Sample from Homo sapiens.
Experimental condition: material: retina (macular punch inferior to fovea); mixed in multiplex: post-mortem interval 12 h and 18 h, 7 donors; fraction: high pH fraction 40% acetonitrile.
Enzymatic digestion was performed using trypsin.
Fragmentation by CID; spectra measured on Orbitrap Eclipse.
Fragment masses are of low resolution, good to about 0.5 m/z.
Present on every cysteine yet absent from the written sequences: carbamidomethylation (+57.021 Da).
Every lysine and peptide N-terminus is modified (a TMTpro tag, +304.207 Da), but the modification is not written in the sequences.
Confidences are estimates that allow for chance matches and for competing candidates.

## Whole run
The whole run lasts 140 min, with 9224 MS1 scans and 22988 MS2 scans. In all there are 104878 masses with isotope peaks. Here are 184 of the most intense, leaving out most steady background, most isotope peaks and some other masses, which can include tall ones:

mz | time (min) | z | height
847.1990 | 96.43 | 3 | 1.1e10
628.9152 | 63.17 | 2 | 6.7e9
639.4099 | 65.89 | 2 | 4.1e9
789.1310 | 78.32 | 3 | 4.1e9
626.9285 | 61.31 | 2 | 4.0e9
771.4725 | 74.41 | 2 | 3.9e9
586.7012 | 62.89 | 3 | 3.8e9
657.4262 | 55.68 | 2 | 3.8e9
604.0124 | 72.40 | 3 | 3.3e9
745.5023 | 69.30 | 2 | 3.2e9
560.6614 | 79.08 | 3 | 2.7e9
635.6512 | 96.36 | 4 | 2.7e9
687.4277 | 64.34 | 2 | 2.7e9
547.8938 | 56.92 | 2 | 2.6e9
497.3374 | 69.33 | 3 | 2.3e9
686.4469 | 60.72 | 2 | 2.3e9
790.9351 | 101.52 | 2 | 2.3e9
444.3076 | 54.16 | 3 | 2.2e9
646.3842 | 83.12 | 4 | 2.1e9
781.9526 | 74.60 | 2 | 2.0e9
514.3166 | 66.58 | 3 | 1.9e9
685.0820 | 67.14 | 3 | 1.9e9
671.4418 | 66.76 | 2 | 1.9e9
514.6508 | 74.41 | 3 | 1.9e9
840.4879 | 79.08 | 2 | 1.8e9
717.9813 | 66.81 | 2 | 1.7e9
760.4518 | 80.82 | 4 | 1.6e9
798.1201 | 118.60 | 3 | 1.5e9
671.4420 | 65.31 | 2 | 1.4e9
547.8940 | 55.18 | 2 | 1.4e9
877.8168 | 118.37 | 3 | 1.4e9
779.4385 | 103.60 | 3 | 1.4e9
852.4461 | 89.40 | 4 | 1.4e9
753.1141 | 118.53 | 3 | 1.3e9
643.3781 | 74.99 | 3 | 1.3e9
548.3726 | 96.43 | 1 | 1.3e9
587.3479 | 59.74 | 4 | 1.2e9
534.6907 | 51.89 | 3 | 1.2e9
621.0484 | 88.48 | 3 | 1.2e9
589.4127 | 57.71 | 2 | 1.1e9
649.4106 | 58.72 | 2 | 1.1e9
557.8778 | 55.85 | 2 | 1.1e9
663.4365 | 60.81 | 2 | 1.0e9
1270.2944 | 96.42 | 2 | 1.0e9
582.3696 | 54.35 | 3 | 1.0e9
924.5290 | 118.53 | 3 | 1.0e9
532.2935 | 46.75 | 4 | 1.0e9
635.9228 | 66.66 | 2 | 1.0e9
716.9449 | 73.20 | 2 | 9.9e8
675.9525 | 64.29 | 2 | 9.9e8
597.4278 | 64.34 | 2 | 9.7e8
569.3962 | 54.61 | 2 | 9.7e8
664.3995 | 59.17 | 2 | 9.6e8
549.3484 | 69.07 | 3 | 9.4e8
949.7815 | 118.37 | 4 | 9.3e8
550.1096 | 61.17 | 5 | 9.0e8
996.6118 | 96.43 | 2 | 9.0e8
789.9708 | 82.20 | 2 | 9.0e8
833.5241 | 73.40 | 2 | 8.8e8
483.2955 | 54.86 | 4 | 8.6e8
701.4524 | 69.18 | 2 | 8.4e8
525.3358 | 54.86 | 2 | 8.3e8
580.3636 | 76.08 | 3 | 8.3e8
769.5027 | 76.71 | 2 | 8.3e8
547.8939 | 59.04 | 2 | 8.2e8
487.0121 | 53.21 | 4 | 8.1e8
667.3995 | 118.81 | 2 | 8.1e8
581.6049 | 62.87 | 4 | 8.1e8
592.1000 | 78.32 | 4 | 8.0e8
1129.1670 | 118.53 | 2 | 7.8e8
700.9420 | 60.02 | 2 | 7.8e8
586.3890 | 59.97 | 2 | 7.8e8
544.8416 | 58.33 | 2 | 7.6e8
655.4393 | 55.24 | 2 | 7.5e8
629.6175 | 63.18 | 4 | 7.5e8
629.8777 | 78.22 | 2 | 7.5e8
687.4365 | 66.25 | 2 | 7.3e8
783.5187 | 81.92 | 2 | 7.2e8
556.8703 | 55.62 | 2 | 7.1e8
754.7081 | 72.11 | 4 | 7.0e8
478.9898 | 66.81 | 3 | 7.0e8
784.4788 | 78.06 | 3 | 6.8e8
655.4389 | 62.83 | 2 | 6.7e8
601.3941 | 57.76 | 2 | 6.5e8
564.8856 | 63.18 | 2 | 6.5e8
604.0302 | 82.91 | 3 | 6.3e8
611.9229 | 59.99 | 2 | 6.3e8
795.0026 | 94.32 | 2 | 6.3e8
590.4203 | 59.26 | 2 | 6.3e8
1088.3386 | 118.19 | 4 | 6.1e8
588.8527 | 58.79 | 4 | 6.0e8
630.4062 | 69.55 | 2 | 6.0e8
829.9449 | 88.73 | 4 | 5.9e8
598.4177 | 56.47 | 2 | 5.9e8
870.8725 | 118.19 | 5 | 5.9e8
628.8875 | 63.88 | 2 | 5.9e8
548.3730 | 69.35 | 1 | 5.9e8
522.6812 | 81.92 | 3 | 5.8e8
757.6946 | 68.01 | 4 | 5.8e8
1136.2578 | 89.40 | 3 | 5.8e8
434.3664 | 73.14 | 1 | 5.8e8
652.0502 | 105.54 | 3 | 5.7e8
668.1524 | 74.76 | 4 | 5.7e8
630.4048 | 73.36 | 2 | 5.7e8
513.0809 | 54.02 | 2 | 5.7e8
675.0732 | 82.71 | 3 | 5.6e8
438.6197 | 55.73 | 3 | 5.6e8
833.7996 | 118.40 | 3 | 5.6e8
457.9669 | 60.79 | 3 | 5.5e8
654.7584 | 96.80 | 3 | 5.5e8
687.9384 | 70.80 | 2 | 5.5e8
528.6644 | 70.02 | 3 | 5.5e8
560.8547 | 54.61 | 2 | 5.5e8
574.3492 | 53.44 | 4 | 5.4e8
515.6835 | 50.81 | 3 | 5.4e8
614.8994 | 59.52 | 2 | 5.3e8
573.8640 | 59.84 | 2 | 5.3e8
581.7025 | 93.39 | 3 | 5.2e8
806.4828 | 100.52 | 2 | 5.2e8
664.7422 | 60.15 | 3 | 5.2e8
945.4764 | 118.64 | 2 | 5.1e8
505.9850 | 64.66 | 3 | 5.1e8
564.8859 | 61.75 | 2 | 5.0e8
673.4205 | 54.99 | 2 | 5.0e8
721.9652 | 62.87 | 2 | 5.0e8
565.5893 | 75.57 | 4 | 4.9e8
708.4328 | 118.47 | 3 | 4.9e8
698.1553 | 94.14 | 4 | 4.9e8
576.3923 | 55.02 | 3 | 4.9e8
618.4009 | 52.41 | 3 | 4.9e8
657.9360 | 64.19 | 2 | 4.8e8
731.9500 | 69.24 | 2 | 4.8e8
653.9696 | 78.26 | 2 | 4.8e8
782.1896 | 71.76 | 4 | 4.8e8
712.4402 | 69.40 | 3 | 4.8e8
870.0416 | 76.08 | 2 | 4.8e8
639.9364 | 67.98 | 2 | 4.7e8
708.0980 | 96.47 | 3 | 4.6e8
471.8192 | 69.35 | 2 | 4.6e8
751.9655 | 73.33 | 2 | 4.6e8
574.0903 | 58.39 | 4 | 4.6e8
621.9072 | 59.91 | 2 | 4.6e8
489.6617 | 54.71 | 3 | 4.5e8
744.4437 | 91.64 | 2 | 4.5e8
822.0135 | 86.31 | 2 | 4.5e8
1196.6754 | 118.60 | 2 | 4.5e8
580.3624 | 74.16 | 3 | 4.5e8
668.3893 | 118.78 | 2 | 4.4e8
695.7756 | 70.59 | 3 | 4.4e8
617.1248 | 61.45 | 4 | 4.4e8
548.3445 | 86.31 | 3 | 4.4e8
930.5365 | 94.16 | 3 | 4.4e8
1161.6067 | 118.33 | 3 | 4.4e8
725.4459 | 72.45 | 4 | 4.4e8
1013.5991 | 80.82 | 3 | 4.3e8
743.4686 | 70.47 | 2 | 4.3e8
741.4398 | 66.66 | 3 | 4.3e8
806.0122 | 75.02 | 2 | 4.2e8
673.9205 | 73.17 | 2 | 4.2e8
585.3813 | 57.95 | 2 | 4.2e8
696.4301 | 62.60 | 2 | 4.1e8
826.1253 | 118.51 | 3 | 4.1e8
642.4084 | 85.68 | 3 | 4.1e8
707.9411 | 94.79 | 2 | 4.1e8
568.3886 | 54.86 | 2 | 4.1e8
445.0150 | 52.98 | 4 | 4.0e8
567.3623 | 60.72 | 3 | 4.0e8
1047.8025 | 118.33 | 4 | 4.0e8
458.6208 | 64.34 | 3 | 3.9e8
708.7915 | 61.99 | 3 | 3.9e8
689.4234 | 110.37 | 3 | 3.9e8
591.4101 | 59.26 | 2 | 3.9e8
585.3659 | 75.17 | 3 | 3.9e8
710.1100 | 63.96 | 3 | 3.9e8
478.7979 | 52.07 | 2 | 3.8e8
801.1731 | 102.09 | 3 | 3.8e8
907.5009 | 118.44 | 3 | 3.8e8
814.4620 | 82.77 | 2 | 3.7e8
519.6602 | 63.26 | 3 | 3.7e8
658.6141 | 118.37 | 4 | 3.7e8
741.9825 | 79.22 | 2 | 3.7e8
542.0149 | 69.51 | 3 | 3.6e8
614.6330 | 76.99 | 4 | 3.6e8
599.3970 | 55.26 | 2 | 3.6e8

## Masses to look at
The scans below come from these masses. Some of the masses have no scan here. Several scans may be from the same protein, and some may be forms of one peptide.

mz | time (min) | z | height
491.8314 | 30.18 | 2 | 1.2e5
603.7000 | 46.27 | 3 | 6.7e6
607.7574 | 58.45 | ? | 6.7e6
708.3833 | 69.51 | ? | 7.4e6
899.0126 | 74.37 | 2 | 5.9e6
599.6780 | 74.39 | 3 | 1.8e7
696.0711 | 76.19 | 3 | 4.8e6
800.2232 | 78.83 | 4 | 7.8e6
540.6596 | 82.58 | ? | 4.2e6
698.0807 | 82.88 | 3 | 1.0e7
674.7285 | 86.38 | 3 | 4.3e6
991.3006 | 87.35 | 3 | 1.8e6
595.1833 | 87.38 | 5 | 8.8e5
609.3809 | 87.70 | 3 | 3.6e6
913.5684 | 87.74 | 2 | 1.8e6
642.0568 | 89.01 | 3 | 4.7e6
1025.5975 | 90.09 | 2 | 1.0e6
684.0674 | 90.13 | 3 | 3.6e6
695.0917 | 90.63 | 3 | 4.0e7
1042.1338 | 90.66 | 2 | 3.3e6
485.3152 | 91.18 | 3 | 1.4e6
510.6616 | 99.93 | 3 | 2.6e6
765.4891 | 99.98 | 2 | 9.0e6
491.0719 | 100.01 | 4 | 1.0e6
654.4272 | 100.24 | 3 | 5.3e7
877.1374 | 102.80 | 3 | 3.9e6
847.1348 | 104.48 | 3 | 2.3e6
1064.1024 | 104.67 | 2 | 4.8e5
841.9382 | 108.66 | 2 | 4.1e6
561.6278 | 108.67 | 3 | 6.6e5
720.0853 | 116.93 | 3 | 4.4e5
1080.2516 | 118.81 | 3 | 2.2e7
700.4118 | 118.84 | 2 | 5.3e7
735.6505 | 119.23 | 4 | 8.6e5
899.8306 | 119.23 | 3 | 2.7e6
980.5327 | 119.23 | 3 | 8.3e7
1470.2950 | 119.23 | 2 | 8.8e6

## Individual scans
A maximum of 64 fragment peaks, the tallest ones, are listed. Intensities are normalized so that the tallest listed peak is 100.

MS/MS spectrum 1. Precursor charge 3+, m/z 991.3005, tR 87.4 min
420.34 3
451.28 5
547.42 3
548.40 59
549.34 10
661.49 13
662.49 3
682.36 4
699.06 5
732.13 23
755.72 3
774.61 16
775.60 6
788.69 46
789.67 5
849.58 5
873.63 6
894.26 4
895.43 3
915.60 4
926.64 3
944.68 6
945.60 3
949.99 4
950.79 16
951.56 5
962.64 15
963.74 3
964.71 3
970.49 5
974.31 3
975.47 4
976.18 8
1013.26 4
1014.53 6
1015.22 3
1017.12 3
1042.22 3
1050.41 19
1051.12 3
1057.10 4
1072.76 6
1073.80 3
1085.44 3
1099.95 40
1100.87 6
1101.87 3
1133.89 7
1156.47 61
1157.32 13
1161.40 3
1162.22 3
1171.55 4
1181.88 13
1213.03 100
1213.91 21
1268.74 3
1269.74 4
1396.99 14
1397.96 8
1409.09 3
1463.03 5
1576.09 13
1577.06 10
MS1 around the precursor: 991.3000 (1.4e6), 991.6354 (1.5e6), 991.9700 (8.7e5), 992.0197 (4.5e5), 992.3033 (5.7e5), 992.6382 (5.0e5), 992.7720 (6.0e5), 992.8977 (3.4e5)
Best candidate: KVTIAQGGVLPNIQAVLLPK
Chance of being right: 0.99
Source protein: Histone H2A type 2-A (H2AC18, Q6FI13) (or a close relative)
Peak labels:
m/z 451.28: y1
m/z 548.40: y2
m/z 661.49: y3
m/z 774.61: y4
m/z 873.63: y5
m/z 944.68: y6
m/z 1072.76: y7
m/z 1396.99: y10
m/z 699.06: y10++
m/z 755.72: y11++
m/z 1463.03: b9
m/z 732.13: b9++
m/z 1576.09: b10
m/z 788.69: b10++
m/z 894.26: b12++
m/z 950.79: b13++
m/z 1050.41: b15++
m/z 1099.95: b16++
m/z 1156.47: b17++
m/z 1213.03: b18++
m/z 549.34: y2 iso1
m/z 662.49: y3 iso1
m/z 775.60: y4 iso1
m/z 945.60: y6 iso1
m/z 1073.80: y7 iso1
m/z 1397.96: y10 iso1
m/z 1577.06: b10 iso1

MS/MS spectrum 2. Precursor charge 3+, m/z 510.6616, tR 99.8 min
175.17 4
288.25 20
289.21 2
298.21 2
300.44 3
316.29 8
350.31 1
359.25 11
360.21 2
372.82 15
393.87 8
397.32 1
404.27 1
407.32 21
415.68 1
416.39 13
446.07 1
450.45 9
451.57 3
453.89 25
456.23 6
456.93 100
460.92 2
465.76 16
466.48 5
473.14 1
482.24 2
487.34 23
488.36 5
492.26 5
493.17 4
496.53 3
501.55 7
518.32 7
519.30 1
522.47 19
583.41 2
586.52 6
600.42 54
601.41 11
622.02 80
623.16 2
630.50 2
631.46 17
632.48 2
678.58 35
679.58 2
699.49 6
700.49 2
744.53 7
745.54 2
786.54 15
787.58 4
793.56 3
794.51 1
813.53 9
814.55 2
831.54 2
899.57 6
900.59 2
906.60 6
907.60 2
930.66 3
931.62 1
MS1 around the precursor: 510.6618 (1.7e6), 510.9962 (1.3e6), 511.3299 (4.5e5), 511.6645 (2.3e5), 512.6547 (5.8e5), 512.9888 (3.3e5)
Best candidate: NVLISVLQAIR
Chance of being right: 0.99
Source protein: Cytoplasmic FMR1-interacting protein 2 (CYFIP2, Q96F07)
Peak labels:
m/z 175.17: y1
m/z 288.25: y2
m/z 359.25: y3
m/z 487.34: y4
m/z 600.42: y5
m/z 699.49: y6
m/z 786.54: y7
m/z 393.87: y7++
m/z 899.57: y8
m/z 450.45: y8++
m/z 518.32: b2
m/z 631.46: b3
m/z 744.53: b4
m/z 372.82: b4++
m/z 831.54: b5
m/z 416.39: b5++
m/z 930.66: b6
m/z 465.76: b6++
m/z 522.47: b7++
m/z 586.52: b8++
m/z 622.02: b9++
m/z 678.58: b10++
m/z 813.53: b5-H2O
m/z 407.32: b5-H2O++
m/z 456.93: b6-H2O++
m/z 360.21: y3 iso1
m/z 488.36: y4 iso1
m/z 519.30: b2 iso1
m/z 601.41: y5 iso1
m/z 632.48: b3 iso1
m/z 700.49: y6 iso1
m/z 745.54: b4 iso1
m/z 787.58: y7 iso1
m/z 900.59: y8 iso1
m/z 931.62: b6 iso1

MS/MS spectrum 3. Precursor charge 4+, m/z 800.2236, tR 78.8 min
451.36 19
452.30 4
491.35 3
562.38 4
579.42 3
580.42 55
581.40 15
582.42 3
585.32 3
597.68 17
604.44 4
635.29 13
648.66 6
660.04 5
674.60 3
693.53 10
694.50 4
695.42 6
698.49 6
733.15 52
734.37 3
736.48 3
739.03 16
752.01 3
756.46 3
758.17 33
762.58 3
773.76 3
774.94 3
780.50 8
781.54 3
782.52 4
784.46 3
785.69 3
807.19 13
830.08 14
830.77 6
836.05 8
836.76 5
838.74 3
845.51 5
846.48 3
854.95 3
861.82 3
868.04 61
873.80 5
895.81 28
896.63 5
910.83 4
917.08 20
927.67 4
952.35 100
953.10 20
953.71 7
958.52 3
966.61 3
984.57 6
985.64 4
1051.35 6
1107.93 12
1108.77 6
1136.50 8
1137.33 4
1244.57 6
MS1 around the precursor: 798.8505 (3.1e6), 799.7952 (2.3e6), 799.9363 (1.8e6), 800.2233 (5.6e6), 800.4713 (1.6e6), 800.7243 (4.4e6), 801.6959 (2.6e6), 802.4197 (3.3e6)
Best candidate: LKPSNAQSQNILPTIGFSIEK
Chance of being right: 0.99
Source protein: ADP-ribosylation factor-like protein 6 (ARL6, Q9H0F7)
Peak labels:
m/z 451.36: y1
m/z 580.42: y2
m/z 693.53: y3
m/z 780.50: y4
m/z 927.67: y5
m/z 984.57: y6
m/z 895.81: b11++
m/z 952.35: b12++
m/z 1051.35: b14++
m/z 1107.93: b15++
m/z 1136.50: b16++
m/z 562.38: y2-H2O
m/z 762.58: y4-H2O
m/z 966.61: y6-H2O
m/z 917.08: y14-H2O++
m/z 830.08: b10-H2O++
m/z 452.30: y1 iso1
m/z 581.40: y2 iso1
m/z 694.50: y3 iso1
m/z 781.54: y4 iso1
m/z 985.64: y6 iso1

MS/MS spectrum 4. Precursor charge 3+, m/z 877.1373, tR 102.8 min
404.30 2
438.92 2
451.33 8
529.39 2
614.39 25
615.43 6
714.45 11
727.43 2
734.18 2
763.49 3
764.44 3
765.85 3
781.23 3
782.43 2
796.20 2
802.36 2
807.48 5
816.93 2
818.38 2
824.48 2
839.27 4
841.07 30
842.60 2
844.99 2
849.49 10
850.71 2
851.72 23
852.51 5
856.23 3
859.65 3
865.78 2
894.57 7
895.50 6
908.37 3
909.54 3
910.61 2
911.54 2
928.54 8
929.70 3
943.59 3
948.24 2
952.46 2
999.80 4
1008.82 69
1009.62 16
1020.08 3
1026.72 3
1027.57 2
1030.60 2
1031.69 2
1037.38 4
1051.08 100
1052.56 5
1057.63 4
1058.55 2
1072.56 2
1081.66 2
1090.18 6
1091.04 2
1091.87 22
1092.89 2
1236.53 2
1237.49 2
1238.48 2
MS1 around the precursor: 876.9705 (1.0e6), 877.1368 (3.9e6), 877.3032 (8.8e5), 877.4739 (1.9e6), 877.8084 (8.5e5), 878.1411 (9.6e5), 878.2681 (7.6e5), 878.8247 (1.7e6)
Best candidate: VMGFGLYLMDGNVSNIYK
Chance of being right: 0.99
Source protein: Cytoplasmic FMR1-interacting protein 2 (CYFIP2, Q96F07)
Peak labels:
m/z 451.33: y1
m/z 614.39: y2
m/z 928.54: y5
m/z 404.30: b1
m/z 851.72: b13++
m/z 1008.82: b16++
m/z 1090.18: b17++
m/z 911.54: y5-NH3
m/z 615.43: y2 iso1
m/z 929.70: y5 iso1

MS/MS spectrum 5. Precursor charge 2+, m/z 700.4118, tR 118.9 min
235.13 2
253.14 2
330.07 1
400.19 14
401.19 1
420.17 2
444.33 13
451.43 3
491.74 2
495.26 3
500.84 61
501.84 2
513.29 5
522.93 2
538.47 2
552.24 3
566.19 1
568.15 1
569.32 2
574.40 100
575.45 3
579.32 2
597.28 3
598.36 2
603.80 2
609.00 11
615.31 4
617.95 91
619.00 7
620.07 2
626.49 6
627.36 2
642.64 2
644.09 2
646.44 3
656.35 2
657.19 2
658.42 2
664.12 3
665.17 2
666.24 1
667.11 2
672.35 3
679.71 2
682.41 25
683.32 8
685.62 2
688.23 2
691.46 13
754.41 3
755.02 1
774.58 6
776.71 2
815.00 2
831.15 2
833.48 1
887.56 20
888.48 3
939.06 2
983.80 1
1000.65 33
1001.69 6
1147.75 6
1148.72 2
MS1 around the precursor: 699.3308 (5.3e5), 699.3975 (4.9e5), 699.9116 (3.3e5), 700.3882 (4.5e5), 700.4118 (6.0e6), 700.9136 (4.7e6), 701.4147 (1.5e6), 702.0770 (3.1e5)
Best candidate: DLLQIIFSF
Chance of being right: 0.99
Source protein: Leucine-rich PPR motif-containing protein, mitochondrial (LRPPRC, P42704)
Peak labels:
m/z 253.14: y2
m/z 400.19: y3
m/z 513.29: y4
m/z 626.49: y5
m/z 754.41: y6
m/z 646.44: b3
m/z 774.58: b4
m/z 887.56: b5
m/z 1000.65: b6
m/z 1147.75: b7
m/z 235.13: y2-H2O
m/z 495.26: y4-H2O
m/z 691.46: precursor-H2O++
m/z 401.19: y3 iso1
m/z 627.36: y5 iso1
m/z 888.48: b5 iso1
m/z 1001.69: b6 iso1
m/z 1148.72: b7 iso1

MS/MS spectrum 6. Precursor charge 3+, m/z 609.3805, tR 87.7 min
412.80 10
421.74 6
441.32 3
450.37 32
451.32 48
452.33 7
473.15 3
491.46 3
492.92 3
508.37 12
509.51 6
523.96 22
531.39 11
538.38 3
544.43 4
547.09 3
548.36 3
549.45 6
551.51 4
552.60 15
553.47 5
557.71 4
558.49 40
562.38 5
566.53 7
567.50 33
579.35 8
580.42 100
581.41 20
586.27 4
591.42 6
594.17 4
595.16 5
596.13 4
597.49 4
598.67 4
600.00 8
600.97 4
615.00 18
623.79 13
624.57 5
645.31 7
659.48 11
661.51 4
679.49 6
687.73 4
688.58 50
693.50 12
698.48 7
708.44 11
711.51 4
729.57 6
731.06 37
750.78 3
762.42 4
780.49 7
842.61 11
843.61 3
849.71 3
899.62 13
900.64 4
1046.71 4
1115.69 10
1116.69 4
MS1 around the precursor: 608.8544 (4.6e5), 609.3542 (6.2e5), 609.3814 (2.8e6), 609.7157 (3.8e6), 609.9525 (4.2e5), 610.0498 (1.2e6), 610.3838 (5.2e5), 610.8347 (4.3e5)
Relative to scan 3, the neutral mass is about 1371.75 Da lighter. Shared peaks include scan 3's y1, y2, y3 and y4. Moved by the same mass, divided by the ion's charge: scan 3's b16++ to 450.37 (b6++ here).
Best candidate: ILPTIGFSIEK
Chance of being right: 0.99
Source protein: ADP-ribosylation factor-like protein 6 (ARL6, Q9H0F7)
Peak labels:
m/z 451.32: y1
m/z 580.42: y2
m/z 693.50: y3
m/z 780.49: y4
m/z 492.92: y6++
m/z 549.45: y7++
m/z 600.00: y8++
m/z 531.39: b2
m/z 729.57: b4
m/z 842.61: b5
m/z 899.62: b6
m/z 450.37: b6++
m/z 1046.71: b7
m/z 523.96: b7++
m/z 567.50: b8++
m/z 623.79: b9++
m/z 688.58: b10++
m/z 562.38: y2-H2O
m/z 711.51: b4-H2O
m/z 412.80: b5-H2O++
m/z 1115.69: b8-H2O
m/z 558.49: b8-H2O++
m/z 615.00: b9-H2O++
m/z 452.33: y1 iso1
m/z 581.41: y2 iso1
m/z 843.61: b5 iso1
m/z 900.64: b6 iso1
m/z 1116.69: b8-H2O iso1

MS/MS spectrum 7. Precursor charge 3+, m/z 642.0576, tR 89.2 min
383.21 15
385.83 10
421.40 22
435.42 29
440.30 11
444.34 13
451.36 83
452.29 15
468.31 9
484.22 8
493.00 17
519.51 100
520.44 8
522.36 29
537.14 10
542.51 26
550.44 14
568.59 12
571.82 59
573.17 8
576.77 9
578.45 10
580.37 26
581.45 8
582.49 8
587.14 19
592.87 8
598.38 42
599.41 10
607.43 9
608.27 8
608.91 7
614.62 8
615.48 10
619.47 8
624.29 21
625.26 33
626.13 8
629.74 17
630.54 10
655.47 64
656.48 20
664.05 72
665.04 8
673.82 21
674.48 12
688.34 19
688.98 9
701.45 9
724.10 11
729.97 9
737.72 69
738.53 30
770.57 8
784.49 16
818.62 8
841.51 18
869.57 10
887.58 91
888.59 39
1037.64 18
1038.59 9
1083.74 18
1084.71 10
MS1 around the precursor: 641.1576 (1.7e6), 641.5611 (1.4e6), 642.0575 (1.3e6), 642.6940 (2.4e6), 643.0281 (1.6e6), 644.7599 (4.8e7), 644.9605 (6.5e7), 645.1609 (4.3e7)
Best candidate: SLPVSVPVWGFK
Chance of being right: 0.99
Source protein: Proline-rich AKT1 substrate 1 (AKT1S1, Q96B36)
Peak labels:
m/z 451.36: y1
m/z 598.38: y2
m/z 655.47: y3
m/z 841.51: y4
m/z 421.40: y4++
m/z 1037.64: y6
m/z 519.51: y6++
m/z 701.45: b4
m/z 887.58: b6
m/z 444.34: b6++
m/z 493.00: b7++
m/z 1083.74: b8
m/z 542.51: b8++
m/z 664.05: b10++
m/z 737.72: b11++
m/z 580.37: y2-H2O
m/z 770.57: b5-H2O
m/z 869.57: b6-H2O
m/z 435.42: b6-H2O++
m/z 452.29: y1 iso1
m/z 599.41: y2 iso1
m/z 656.48: y3 iso1
m/z 888.59: b6 iso1
m/z 1038.59: y6 iso1
m/z 1084.71: b8 iso1

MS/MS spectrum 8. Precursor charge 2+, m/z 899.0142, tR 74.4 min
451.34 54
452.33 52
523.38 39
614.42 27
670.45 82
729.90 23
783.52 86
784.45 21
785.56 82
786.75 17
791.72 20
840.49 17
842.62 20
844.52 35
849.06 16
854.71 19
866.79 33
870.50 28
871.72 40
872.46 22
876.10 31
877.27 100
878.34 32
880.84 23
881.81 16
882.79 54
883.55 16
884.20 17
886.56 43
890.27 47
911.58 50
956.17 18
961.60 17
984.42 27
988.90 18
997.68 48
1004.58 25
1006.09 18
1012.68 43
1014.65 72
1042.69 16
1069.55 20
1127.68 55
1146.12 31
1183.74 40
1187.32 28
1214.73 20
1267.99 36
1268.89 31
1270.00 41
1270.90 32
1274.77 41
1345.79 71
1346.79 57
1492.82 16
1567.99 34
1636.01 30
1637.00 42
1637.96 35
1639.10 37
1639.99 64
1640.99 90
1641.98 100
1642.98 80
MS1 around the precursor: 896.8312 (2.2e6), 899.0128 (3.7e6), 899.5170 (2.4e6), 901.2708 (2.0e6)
Best candidate: FAFLQTGNYK
Chance of being right: 0.99
Source protein: Leucine-rich PPR motif-containing protein, mitochondrial (LRPPRC, P42704)
Peak labels:
m/z 451.34: y1
m/z 614.42: y2
m/z 785.56: y4
m/z 886.56: y5
m/z 1014.65: y6
m/z 1127.68: y7
m/z 1274.77: y8
m/z 1345.79: y9
m/z 523.38: b2
m/z 670.45: b3
m/z 783.52: b4
m/z 911.58: b5
m/z 1012.68: b6
m/z 1069.55: b7
m/z 1183.74: b8
m/z 890.27: precursor-H2O++
m/z 784.45: b4 iso1
m/z 786.75: y4 iso1

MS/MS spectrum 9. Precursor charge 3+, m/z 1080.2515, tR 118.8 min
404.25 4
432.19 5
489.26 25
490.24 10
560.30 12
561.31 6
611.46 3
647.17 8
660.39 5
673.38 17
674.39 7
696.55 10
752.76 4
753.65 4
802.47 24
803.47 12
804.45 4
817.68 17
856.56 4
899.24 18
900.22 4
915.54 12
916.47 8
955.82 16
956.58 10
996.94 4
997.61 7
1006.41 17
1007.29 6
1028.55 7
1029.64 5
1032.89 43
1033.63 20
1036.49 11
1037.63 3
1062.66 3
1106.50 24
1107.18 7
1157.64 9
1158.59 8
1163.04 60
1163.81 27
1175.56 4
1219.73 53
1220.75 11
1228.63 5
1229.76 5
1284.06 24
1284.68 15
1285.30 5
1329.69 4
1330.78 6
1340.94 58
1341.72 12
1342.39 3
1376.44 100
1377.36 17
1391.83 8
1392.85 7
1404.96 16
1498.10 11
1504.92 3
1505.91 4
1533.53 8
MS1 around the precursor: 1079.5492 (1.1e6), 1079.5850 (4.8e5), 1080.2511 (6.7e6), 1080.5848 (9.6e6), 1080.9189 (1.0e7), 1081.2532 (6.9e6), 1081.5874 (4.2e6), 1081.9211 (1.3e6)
Best candidate: VGAGAPVYMAAVLEYLTAEILELAGN[+0.9840]AAR
Chance of being right: 0.80
Source protein: Histone H2A type 2-A (H2AC18, Q6FI13) (or a close relative), if the peptide is right
Peak labels:
m/z 432.19: y4
m/z 489.26: y5
m/z 560.30: y6
m/z 673.38: y7
m/z 802.47: y8
m/z 915.54: y9
m/z 1028.55: y10
m/z 1157.64: y11
m/z 1228.63: y12
m/z 1329.69: y13
m/z 404.25: b1
m/z 660.39: b5
m/z 856.56: b7
m/z 1391.83: b12
m/z 696.55: b12++
m/z 1504.92: b13
m/z 817.68: b14++
m/z 899.24: b15++
m/z 955.82: b16++
m/z 1006.41: b17++
m/z 1106.50: b19++
m/z 1163.04: b20++
m/z 1284.06: b22++
m/z 1032.89: b18-H2O++
m/z 490.24: y5 iso1
m/z 674.39: y7 iso1
m/z 916.47: y9 iso1
m/z 1029.64: y10 iso1
m/z 1158.59: y11 iso1
m/z 1392.85: b12 iso1

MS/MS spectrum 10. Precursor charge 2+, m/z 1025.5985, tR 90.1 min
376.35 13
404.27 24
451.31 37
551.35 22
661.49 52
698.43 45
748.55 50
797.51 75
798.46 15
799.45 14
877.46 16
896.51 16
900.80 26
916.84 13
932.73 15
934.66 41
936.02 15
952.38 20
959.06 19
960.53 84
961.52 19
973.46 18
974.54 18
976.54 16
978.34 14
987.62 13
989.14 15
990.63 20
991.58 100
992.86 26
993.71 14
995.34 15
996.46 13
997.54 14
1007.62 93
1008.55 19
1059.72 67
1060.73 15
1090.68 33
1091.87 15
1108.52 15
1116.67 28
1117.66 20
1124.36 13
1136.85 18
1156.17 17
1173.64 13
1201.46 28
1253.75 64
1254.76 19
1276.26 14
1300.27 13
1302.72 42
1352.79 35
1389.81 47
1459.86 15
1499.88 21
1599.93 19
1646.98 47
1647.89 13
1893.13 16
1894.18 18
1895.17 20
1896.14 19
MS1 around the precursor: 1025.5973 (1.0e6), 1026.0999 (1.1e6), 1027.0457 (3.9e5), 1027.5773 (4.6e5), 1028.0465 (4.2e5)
Best candidate: VFFVYVGGESPLK
Chance of being right: 0.99
Source protein: Protein disulfide-isomerase TMX3 (TMX3, Q96JJ7)
Peak labels:
m/z 451.31: y1
m/z 661.49: y3
m/z 748.55: y4
m/z 877.46: y5
m/z 934.66: y6
m/z 991.58: y7
m/z 1090.68: y8
m/z 1253.75: y9
m/z 1352.79: y10
m/z 1499.88: y11
m/z 1646.98: y12
m/z 404.27: b1
m/z 551.35: b2
m/z 698.43: b3
m/z 797.51: b4
m/z 960.53: b5
m/z 1059.72: b6
m/z 1116.67: b7
m/z 1173.64: b8
m/z 1302.72: b9
m/z 1389.81: b10
m/z 1599.93: b12
m/z 376.35: a1
m/z 798.46: b4 iso1
m/z 961.52: b5 iso1
m/z 1060.73: b6 iso1
m/z 1091.87: y8 iso1
m/z 1117.66: b7 iso1
m/z 1254.76: y9 iso1
m/z 1647.89: y12 iso1

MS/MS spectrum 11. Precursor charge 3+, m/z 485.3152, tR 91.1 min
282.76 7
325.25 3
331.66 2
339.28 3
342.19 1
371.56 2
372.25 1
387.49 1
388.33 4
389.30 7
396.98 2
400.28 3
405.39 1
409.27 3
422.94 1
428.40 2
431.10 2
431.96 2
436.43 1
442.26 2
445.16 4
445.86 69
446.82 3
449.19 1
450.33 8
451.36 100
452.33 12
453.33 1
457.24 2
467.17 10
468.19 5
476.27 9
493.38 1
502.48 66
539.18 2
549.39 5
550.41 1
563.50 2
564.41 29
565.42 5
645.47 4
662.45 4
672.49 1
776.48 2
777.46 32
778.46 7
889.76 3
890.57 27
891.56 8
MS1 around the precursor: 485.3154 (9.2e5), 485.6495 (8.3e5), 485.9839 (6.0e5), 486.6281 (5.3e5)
Best candidate: MILDLLK
Chance of being right: 0.50
Not ruled out: MLLDILK (0.50)
Source protein: Programmed cell death protein 4 (PDCD4, Q53EL6) (or a close relative)
Peak labels (best match):
m/z 451.36: y1
m/z 564.41: y2
m/z 282.76: y2++
m/z 339.28: y3++
m/z 549.39: b2
m/z 662.45: b3
m/z 777.46: b4
m/z 389.30: b4++
m/z 890.57: b5
m/z 445.86: b5++
m/z 502.48: b6++
m/z 452.33: y1 iso1
m/z 550.41: b2 iso1
m/z 565.42: y2 iso1
m/z 778.46: b4 iso1
m/z 891.56: b5 iso1

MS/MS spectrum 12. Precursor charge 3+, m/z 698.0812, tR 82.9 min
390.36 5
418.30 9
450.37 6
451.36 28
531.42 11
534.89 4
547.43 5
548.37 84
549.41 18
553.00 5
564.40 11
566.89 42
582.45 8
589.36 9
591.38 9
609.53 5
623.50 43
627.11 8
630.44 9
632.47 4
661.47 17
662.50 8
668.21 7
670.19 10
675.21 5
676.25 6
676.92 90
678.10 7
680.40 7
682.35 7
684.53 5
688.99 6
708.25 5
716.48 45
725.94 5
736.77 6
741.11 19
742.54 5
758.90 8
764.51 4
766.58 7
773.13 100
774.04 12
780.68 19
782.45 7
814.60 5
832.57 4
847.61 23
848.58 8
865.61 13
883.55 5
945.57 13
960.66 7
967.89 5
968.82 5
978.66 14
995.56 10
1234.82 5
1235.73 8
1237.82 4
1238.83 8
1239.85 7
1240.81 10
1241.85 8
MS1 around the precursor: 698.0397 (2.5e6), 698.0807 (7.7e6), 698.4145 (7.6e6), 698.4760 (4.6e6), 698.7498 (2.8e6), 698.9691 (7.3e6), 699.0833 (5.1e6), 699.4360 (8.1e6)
Best candidate: M[+15.9949]PLYGLHLWLPK
Chance of being right: 0.95
Source protein: NADH-ubiquinone oxidoreductase chain 4 (MT-ND4, P03905)
Peak labels:
m/z 451.36: y1
m/z 548.37: y2
m/z 661.47: y3
m/z 847.61: y4
m/z 960.66: y5
m/z 995.56: b6
m/z 566.89: b7++
m/z 623.50: b8++
m/z 773.13: b10++
m/z 531.42: y2-NH3 or b2-H2O
m/z 848.58: y4 iso1

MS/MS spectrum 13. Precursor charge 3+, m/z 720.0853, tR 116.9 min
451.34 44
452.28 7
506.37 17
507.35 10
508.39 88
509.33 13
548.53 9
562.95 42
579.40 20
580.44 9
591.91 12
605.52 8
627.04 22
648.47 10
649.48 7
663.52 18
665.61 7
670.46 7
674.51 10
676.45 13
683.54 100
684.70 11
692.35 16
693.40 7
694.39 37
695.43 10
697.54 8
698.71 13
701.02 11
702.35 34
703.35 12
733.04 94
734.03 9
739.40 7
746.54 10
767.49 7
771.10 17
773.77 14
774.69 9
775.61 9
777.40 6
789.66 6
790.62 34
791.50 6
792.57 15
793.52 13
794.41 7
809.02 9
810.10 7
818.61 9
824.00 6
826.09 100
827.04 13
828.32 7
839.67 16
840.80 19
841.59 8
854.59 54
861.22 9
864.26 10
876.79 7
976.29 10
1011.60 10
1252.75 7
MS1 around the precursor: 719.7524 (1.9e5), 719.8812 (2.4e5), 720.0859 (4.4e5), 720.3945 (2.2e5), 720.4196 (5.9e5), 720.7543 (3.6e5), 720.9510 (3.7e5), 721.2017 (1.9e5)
Best candidate: PVTDFFLQLVDAGK
Chance of being right: 0.99
Source protein: Leucine-rich PPR motif-containing protein, mitochondrial (LRPPRC, P42704)
Peak labels:
m/z 451.34: y1
m/z 508.39: y2
m/z 579.40: y3
m/z 694.39: y4
m/z 793.52: y5
m/z 1011.60: b6
m/z 562.95: b7++
m/z 1252.75: b8
m/z 627.04: b8++
m/z 683.54: b9++
m/z 733.04: b10++
m/z 790.62: b11++
m/z 826.09: b12++
m/z 854.59: b13++
m/z 676.45: y4-H2O
m/z 674.51: b9-H2O++
m/z 452.28: y1 iso1
m/z 509.33: y2 iso1
m/z 580.44: y3 iso1
m/z 695.43: y4 iso1
m/z 794.41: y5 iso1

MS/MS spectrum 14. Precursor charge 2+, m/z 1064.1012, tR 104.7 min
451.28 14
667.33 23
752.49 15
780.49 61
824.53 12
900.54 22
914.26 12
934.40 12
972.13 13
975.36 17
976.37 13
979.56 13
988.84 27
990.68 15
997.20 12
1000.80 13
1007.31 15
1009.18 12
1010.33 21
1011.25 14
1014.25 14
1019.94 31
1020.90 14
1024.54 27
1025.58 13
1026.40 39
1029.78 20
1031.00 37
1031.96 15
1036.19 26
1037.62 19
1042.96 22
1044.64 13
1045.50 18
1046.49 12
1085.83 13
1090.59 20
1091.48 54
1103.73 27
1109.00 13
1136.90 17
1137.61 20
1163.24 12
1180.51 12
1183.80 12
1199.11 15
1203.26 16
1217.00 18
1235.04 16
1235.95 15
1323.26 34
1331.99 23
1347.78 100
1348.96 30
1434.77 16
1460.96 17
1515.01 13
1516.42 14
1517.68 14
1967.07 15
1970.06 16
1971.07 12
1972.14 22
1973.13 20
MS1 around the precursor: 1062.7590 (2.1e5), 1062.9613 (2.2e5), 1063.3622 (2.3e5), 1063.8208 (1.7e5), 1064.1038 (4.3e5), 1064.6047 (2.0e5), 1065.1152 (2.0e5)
Best candidate: TFNLPLLMLGGGGYTIR
Chance of being right: 0.90
Source protein: Histone deacetylase 2 (HDAC2, Q92769)
Peak labels:
m/z 1024.54: y10
m/z 1137.61: y11
m/z 1347.78: y13
m/z 1460.96: y14
m/z 667.33: b3
m/z 990.68: b6
m/z 1103.73: b7
m/z 1085.83: b7-H2O
m/z 752.49: a4
m/z 780.49: b4 or y8
m/z 1025.58: y10 iso1
m/z 1348.96: y13 iso1

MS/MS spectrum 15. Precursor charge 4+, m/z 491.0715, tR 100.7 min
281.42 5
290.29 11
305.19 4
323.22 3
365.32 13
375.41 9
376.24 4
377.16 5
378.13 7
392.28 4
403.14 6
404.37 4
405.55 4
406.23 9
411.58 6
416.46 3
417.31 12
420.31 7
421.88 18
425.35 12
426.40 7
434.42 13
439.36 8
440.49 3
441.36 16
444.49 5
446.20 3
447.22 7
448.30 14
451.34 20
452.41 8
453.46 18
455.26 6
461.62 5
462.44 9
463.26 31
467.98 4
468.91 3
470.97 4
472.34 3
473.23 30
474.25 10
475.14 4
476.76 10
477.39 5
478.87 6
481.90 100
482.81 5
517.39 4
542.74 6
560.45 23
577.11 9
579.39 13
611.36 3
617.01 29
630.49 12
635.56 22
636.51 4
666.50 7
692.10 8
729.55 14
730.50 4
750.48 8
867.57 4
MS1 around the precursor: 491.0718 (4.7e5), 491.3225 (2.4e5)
Best candidate: VLLVLELQGLQK
Chance of being right: 0.99
Source protein: Neutral alpha-glucosidase AB (GANAB, Q14697)
Peak labels:
m/z 451.34: y1
m/z 579.39: y2
m/z 290.29: y2++
m/z 375.41: y4++
m/z 560.45: y7++
m/z 617.01: y8++
m/z 666.50: y9++
m/z 517.39: b2
m/z 630.49: b3
m/z 729.55: b4
m/z 635.56: b9++
m/z 692.10: b10++
m/z 452.41: y1 iso1
m/z 730.50: b4 iso1

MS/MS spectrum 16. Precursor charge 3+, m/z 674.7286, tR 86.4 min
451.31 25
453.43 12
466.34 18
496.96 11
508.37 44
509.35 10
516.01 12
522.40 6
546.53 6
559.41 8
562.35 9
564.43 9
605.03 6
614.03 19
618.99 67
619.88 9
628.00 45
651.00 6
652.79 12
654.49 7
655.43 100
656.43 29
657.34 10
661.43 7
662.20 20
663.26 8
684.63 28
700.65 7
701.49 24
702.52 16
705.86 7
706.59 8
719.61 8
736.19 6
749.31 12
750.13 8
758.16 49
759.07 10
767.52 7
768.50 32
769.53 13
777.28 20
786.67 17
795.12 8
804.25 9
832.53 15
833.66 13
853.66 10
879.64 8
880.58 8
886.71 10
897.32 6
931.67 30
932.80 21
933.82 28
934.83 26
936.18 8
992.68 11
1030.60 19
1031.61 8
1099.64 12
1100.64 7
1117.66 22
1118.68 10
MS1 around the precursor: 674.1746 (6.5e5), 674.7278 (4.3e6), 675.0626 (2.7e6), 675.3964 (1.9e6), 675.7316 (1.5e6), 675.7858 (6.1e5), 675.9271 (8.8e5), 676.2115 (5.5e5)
Best candidate: ALPDMVVSHLFGK
Chance of being right: 0.99
Source protein: Protein NDRG1 (NDRG1, Q92597)
Peak labels:
m/z 451.31: y1
m/z 508.37: y2
m/z 655.43: y3
m/z 768.50: y4
m/z 453.43: y5++
m/z 992.68: y6
m/z 496.96: y6++
m/z 546.53: y7++
m/z 661.43: y9++
m/z 767.52: y11++
m/z 701.49: b4
m/z 832.53: b5
m/z 466.34: b6++
m/z 1030.60: b7
m/z 516.01: b7++
m/z 1117.66: b8
m/z 559.41: b8++
m/z 628.00: b9++
m/z 684.63: b10++
m/z 758.16: b11++
m/z 786.67: b12++
m/z 1099.64: b8-H2O
m/z 618.99: b9-H2O++
m/z 509.35: y2 iso1
m/z 656.43: y3 iso1
m/z 769.53: y4 iso1
m/z 1031.61: b7 iso1
m/z 1100.64: b8-H2O iso1
m/z 1118.68: b8 iso1

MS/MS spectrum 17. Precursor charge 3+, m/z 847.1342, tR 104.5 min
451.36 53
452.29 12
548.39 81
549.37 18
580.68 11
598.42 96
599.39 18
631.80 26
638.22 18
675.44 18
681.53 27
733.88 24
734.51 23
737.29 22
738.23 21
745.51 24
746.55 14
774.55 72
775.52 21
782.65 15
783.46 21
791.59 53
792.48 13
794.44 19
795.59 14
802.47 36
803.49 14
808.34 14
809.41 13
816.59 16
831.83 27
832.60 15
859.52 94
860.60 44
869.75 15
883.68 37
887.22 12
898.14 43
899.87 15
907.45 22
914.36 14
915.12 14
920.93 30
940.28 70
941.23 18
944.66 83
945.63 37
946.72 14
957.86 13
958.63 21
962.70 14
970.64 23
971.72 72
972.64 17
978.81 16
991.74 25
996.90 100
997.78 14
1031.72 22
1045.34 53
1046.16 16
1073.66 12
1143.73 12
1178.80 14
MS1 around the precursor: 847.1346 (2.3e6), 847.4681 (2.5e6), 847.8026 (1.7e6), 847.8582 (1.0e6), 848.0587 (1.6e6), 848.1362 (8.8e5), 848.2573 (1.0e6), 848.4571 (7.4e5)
Best candidate: SLGLVGLSFCGADVGGFFK
Chance of being right: 0.99
Source protein: Neutral alpha-glucosidase AB (GANAB, Q14697)
Peak labels:
m/z 451.36: y1
m/z 598.42: y2
m/z 745.51: y3
m/z 802.47: y4
m/z 859.52: y5
m/z 958.63: y6
m/z 1073.66: y7
m/z 681.53: y10++
m/z 883.68: y14++
m/z 675.44: b4
m/z 774.55: b5
m/z 944.66: b7
m/z 1031.72: b8
m/z 1178.80: b9
m/z 733.88: b12++
m/z 791.59: b13++
m/z 869.75: b15++
m/z 898.14: b16++
m/z 971.72: b17++
m/z 1045.34: b18++
m/z 782.65: b13-H2O++
m/z 962.70: b17-H2O++
m/z 452.29: y1 iso1
m/z 599.39: y2 iso1
m/z 746.55: y3 iso1
m/z 775.52: b5 iso1
m/z 803.49: y4 iso1
m/z 860.60: y5 iso1
m/z 945.63: b7 iso1

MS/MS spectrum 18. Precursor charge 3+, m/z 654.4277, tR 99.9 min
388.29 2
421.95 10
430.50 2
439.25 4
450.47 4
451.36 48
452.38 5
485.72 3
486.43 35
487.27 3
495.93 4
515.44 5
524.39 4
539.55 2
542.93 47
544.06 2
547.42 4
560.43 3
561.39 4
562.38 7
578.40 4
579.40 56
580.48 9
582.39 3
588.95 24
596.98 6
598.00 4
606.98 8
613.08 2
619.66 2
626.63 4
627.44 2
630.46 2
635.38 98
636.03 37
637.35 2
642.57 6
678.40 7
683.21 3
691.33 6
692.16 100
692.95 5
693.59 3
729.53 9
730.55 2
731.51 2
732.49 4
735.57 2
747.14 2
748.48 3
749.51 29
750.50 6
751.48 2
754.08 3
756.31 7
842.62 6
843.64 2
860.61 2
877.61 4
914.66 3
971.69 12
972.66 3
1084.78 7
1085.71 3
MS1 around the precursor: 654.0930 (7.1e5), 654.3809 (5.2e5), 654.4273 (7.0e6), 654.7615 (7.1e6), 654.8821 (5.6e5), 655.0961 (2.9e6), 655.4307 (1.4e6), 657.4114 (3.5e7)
Same neutral mass as scan 15, at another charge. The peaks in common include scan 15's b3, b4, b9++, b10++, y1, y2 and y7++.
Best candidate: VLLVLELQGLQK
Chance of being right: 0.99
Source protein: Neutral alpha-glucosidase AB (GANAB, Q14697)
Peak labels:
m/z 451.36: y1
m/z 579.40: y2
m/z 749.51: y4
m/z 877.61: y5
m/z 495.93: y6++
m/z 560.43: y7++
m/z 630.46: b3
m/z 729.53: b4
m/z 842.62: b5
m/z 421.95: b5++
m/z 971.69: b6
m/z 486.43: b6++
m/z 1084.78: b7
m/z 542.93: b7++
m/z 635.38: b9++
m/z 692.16: b10++
m/z 561.39: y2-H2O
m/z 562.38: y2-NH3
m/z 732.49: y4-NH3
m/z 452.38: y1 iso1
m/z 580.48: y2 iso1
m/z 730.55: b4 iso1
m/z 750.50: y4 iso1
m/z 843.64: b5 iso1
m/z 972.66: b6 iso1
m/z 1085.71: b7 iso1

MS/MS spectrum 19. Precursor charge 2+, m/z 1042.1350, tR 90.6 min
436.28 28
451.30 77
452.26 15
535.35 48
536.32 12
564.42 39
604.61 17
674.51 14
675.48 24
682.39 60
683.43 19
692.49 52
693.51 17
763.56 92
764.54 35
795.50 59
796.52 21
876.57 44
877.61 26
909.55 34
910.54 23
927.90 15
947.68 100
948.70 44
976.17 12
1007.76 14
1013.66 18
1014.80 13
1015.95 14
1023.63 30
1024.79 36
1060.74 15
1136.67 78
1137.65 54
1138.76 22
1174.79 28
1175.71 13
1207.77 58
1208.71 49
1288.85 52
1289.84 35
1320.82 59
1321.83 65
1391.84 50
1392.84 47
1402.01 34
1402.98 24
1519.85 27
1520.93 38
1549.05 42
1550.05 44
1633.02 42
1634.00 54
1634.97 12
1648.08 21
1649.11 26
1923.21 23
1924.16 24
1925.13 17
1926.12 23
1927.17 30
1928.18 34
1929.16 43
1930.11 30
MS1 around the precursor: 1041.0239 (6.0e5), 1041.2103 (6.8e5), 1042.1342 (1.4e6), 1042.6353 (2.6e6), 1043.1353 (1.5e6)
Best candidate: MVFINNIALAQIK
Chance of being right: 0.99
Source protein: Leucine-rich PPR motif-containing protein, mitochondrial (LRPPRC, P42704)
Peak labels:
m/z 451.30: y1
m/z 564.42: y2
m/z 692.49: y3
m/z 763.56: y4
m/z 876.57: y5
m/z 947.68: y6
m/z 1060.74: y7
m/z 1174.79: y8
m/z 1288.85: y9
m/z 1402.01: y10
m/z 1549.05: y11
m/z 1648.08: y12
m/z 436.28: b1
m/z 535.35: b2
m/z 682.39: b3
m/z 795.50: b4
m/z 909.55: b5
m/z 1023.63: b6
m/z 1136.67: b7
m/z 1207.77: b8
m/z 1320.82: b9
m/z 1391.84: b10
m/z 1519.85: b11
m/z 1633.02: b12
m/z 674.51: y3-H2O
m/z 675.48: y3-NH3
m/z 452.26: y1 iso1
m/z 536.32: b2 iso1
m/z 683.43: b3 iso1
m/z 693.51: y3 iso1
m/z 764.54: y4 iso1
m/z 796.52: b4 iso1
m/z 877.61: y5 iso1
m/z 910.54: b5 iso1
m/z 948.70: y6 iso1
m/z 1137.65: b7 iso1
m/z 1175.71: y8 iso1
m/z 1208.71: b8 iso1
m/z 1289.84: y9 iso1
m/z 1392.84: b10 iso1
m/z 1402.98: y10 iso1
m/z 1550.05: y11 iso1
m/z 1649.11: y12 iso1

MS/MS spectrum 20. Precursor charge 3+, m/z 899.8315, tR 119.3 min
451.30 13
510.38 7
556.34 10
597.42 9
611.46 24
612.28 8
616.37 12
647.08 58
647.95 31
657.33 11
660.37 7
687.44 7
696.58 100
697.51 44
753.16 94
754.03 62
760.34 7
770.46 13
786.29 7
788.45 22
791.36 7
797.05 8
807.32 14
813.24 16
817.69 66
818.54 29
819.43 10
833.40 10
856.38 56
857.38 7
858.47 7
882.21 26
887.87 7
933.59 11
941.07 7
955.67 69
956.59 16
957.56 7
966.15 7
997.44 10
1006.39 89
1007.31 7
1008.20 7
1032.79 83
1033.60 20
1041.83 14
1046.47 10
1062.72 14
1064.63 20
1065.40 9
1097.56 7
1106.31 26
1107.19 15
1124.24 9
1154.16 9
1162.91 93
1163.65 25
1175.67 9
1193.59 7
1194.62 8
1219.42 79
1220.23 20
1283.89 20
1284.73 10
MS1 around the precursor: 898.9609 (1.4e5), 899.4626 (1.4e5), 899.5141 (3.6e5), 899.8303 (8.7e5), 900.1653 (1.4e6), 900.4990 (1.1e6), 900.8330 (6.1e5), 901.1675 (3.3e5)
Best candidate: VGAGAPVYMAAVLEYLTAEILEL
Chance of being right: 0.90
Source protein: Histone H2A type 2-A (H2AC18, Q6FI13) (or a close relative)
Peak labels:
m/z 616.37: y5
m/z 687.44: y6
m/z 788.45: y7
m/z 1064.63: y9
m/z 1193.59: y10
m/z 660.37: b5
m/z 856.38: b7
m/z 647.08: b11++
m/z 696.58: b12++
m/z 753.16: b13++
m/z 817.69: b14++
m/z 955.67: b16++
m/z 1006.39: b17++
m/z 1041.83: b18++
m/z 1106.31: b19++
m/z 1162.91: b20++
m/z 1219.42: b21++
m/z 1283.89: b22++
m/z 770.46: y7-H2O
m/z 1175.67: y10-H2O
m/z 1032.79: b18-H2O++
m/z 857.38: b7 iso1

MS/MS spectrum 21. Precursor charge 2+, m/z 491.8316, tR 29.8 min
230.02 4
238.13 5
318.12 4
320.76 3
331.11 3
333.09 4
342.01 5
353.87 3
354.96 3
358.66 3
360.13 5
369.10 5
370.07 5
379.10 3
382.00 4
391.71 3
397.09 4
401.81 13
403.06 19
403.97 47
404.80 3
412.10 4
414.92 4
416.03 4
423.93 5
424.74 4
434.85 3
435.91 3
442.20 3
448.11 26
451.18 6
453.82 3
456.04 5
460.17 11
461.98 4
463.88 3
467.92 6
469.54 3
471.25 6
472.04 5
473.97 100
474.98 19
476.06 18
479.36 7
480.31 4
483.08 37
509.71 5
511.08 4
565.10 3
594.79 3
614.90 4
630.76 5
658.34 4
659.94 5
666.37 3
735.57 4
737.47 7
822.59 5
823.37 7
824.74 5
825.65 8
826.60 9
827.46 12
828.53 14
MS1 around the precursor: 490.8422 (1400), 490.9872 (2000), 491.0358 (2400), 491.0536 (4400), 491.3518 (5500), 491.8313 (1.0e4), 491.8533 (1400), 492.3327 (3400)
Best candidate: unknown

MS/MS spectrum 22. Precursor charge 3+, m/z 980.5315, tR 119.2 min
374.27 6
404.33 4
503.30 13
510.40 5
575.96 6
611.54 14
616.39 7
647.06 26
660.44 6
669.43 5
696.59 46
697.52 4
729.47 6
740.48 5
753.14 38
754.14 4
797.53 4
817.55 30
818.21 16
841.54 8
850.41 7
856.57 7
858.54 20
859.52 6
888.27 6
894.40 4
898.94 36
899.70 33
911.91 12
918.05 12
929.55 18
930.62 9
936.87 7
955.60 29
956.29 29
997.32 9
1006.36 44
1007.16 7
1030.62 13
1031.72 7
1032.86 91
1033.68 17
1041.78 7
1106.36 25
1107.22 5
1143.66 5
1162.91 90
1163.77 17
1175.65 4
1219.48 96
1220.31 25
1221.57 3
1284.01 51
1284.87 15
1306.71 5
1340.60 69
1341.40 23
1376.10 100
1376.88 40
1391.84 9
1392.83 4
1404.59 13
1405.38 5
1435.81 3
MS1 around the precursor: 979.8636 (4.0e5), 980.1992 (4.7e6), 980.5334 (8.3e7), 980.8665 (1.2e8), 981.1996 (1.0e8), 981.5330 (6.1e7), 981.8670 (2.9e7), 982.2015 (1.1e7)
Against scan 20, the neutral mass is about 242.10 Da heavier. The two peak together, so the shorter may have broken off the longer in the ion source. Shared peaks include that scan's b14++, b16++, b17++, b18++, b19++, b20++, b21++ and b22++. Shifted by that mass: scan 20's y5 to 858.54 (y8 here), y6 to 929.55 (y9 here), y7 to 1030.62 (y10 here), y9 to 1306.71 (y12 here), y10 to 1435.81 (y13 here).
Best candidate: VGAGAPVYMAAVLEYLTAEILELAGN
Chance of being right: 0.90
Source protein: Histone H2A type 2-A (H2AC18, Q6FI13) (or a close relative)
Peak labels:
m/z 374.27: y4
m/z 503.30: y5
m/z 616.39: y6
m/z 858.54: y8
m/z 929.55: y9
m/z 1030.62: y10
m/z 1143.66: y11
m/z 1306.71: y12
m/z 1435.81: y13
m/z 404.33: b1
m/z 660.44: b5
m/z 856.57: b7
m/z 1221.57: b10
m/z 611.54: b10++
m/z 647.06: b11++
m/z 1391.84: b12
m/z 696.59: b12++
m/z 753.14: b13++
m/z 817.55: b14++
m/z 898.94: b15++
m/z 955.60: b16++
m/z 1006.36: b17++
m/z 1041.78: b18++
m/z 1106.36: b19++
m/z 1162.91: b20++
m/z 1219.48: b21++
m/z 1284.01: b22++
m/z 1340.60: b23++
m/z 1376.10: b24++
m/z 1404.59: b25++
m/z 997.32: b17-H2O++
m/z 1032.86: b18-H2O++
m/z 859.52: y8 iso1
m/z 930.62: y9 iso1
m/z 1031.72: y10 iso1
m/z 1392.83: b12 iso1

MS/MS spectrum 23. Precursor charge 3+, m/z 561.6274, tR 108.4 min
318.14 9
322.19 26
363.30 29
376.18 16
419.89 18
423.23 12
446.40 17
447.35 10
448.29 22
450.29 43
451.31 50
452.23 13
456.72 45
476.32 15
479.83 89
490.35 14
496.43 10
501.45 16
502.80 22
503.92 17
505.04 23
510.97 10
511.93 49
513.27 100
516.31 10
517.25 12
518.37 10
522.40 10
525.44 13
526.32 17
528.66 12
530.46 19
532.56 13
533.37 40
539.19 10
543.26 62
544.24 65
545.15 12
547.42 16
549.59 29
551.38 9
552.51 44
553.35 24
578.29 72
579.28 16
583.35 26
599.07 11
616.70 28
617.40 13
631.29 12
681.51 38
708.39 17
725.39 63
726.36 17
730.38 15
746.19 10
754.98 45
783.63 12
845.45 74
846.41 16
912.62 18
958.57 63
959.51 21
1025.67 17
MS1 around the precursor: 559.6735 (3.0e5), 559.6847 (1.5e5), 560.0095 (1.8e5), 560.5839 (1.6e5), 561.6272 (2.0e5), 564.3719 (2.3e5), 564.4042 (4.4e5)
Best candidate: FMFDLFQQFR
Chance of being right: 0.99
Source protein: Serpin B3 (SERPINB3, P29508) (or a close relative)
Peak labels:
m/z 322.19: y2
m/z 450.29: y3
m/z 578.29: y4
m/z 725.39: y5
m/z 363.30: y5++
m/z 419.89: y6++
m/z 583.35: b2
m/z 730.38: b3
m/z 845.45: b4
m/z 958.57: b5
m/z 479.83: b5++
m/z 617.40: b7++
m/z 681.51: b8++
m/z 754.98: b9++
m/z 708.39: y5-NH3
m/z 579.28: y4 iso1
m/z 726.36: y5 iso1
m/z 846.41: b4 iso1
m/z 959.51: b5 iso1

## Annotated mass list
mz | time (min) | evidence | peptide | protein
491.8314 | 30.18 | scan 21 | unassigned | -
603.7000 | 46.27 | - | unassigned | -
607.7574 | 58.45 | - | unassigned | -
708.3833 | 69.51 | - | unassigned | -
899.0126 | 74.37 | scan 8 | FAFLQTGNYK | LRPPRC
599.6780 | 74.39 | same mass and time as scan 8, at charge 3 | FAFLQTGNYK | LRPPRC
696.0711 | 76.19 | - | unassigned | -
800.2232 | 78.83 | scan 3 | LKPSNAQSQNILPTIGFSIEK | ARL6
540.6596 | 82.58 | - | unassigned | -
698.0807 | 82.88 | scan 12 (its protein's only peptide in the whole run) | M[+15.9949]PLYGLHLWLPK | MT-ND4 (rests on one peptide)
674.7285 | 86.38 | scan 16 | ALPDMVVSHLFGK | NDRG1
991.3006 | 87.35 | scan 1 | KVTIAQGGVLPNIQAVLLPK | H2AC18 (or a close relative)
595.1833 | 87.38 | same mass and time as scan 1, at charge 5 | KVTIAQGGVLPNIQAVLLPK | H2AC18 (or a close relative)
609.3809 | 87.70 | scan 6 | ILPTIGFSIEK | ARL6
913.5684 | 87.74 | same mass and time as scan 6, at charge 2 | ILPTIGFSIEK | ARL6
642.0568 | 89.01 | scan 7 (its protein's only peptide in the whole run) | SLPVSVPVWGFK | AKT1S1 (rests on one peptide)
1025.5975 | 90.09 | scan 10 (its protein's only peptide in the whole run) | VFFVYVGGESPLK | TMX3 (rests on one peptide)
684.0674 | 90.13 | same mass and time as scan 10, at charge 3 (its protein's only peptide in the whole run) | VFFVYVGGESPLK | TMX3 (rests on one peptide)
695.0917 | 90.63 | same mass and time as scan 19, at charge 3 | MVFINNIALAQIK | LRPPRC
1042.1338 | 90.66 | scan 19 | MVFINNIALAQIK | LRPPRC
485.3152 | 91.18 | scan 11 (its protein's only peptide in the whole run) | MILDLLK (I or L uncertain) | PDCD4 (or a close relative) (rests on one peptide)
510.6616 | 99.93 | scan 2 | NVLISVLQAIR | CYFIP2
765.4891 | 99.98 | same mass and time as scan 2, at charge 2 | NVLISVLQAIR | CYFIP2
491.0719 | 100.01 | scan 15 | VLLVLELQGLQK | GANAB
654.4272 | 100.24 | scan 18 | VLLVLELQGLQK | GANAB
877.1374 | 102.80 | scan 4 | VMGFGLYLMDGNVSNIYK | CYFIP2
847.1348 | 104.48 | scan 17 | SLGLVGLSFCGADVGGFFK | GANAB
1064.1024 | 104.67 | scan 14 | TFNLPLLMLGGGGYTIR | HDAC2
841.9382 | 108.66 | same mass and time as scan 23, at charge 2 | FMFDLFQQFR | SERPINB3 (or a close relative)
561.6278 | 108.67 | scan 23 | FMFDLFQQFR | SERPINB3 (or a close relative)
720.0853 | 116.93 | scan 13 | PVTDFFLQLVDAGK | LRPPRC
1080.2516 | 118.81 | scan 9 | VGAGAPVYMAAVLEYLTAEILELAGN[+0.9840]AAR (uncertain) | H2AC18 (or a close relative), if the peptide is right
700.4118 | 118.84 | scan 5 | DLLQIIFSF | LRPPRC
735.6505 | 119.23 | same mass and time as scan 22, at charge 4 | VGAGAPVYMAAVLEYLTAEILELAGN | H2AC18 (or a close relative)
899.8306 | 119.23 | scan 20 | VGAGAPVYMAAVLEYLTAEILEL | H2AC18 (or a close relative)
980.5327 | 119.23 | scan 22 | VGAGAPVYMAAVLEYLTAEILELAGN | H2AC18 (or a close relative)
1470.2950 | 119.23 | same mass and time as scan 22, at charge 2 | VGAGAPVYMAAVLEYLTAEILELAGN | H2AC18 (or a close relative)

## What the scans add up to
- Scans 1, 20 and 22: 3 peptides of Histone H2A type 2-A (H2AC18, Q6FI13). These scans cover residues 44-69 and 100-119 of its 130 residues. Each could also come from a close relative. Scan 9 may belong here too.
- Scans 2 and 4: 2 peptides of Cytoplasmic FMR1-interacting protein 2 (CYFIP2, Q96F07). These scans cover residues 266-283 and 504-514 of its 1278 residues.
- Scans 3 and 6: 2 peptides of ADP-ribosylation factor-like protein 6 (ARL6, Q9H0F7). These scans cover residues 37-57 of its 186 residues.
- Scans 5, 8, 13 and 19: 4 peptides of Leucine-rich PPR motif-containing protein, mitochondrial (LRPPRC, P42704). These scans cover residues 304-312, 896-905, 1177-1189 and 1253-1266 of its 1394 residues.
- Scans 15, 17 and 18: 2 peptides of Neutral alpha-glucosidase AB (GANAB, Q14697). These scans cover residues 85-96 and 635-653 of its 944 residues.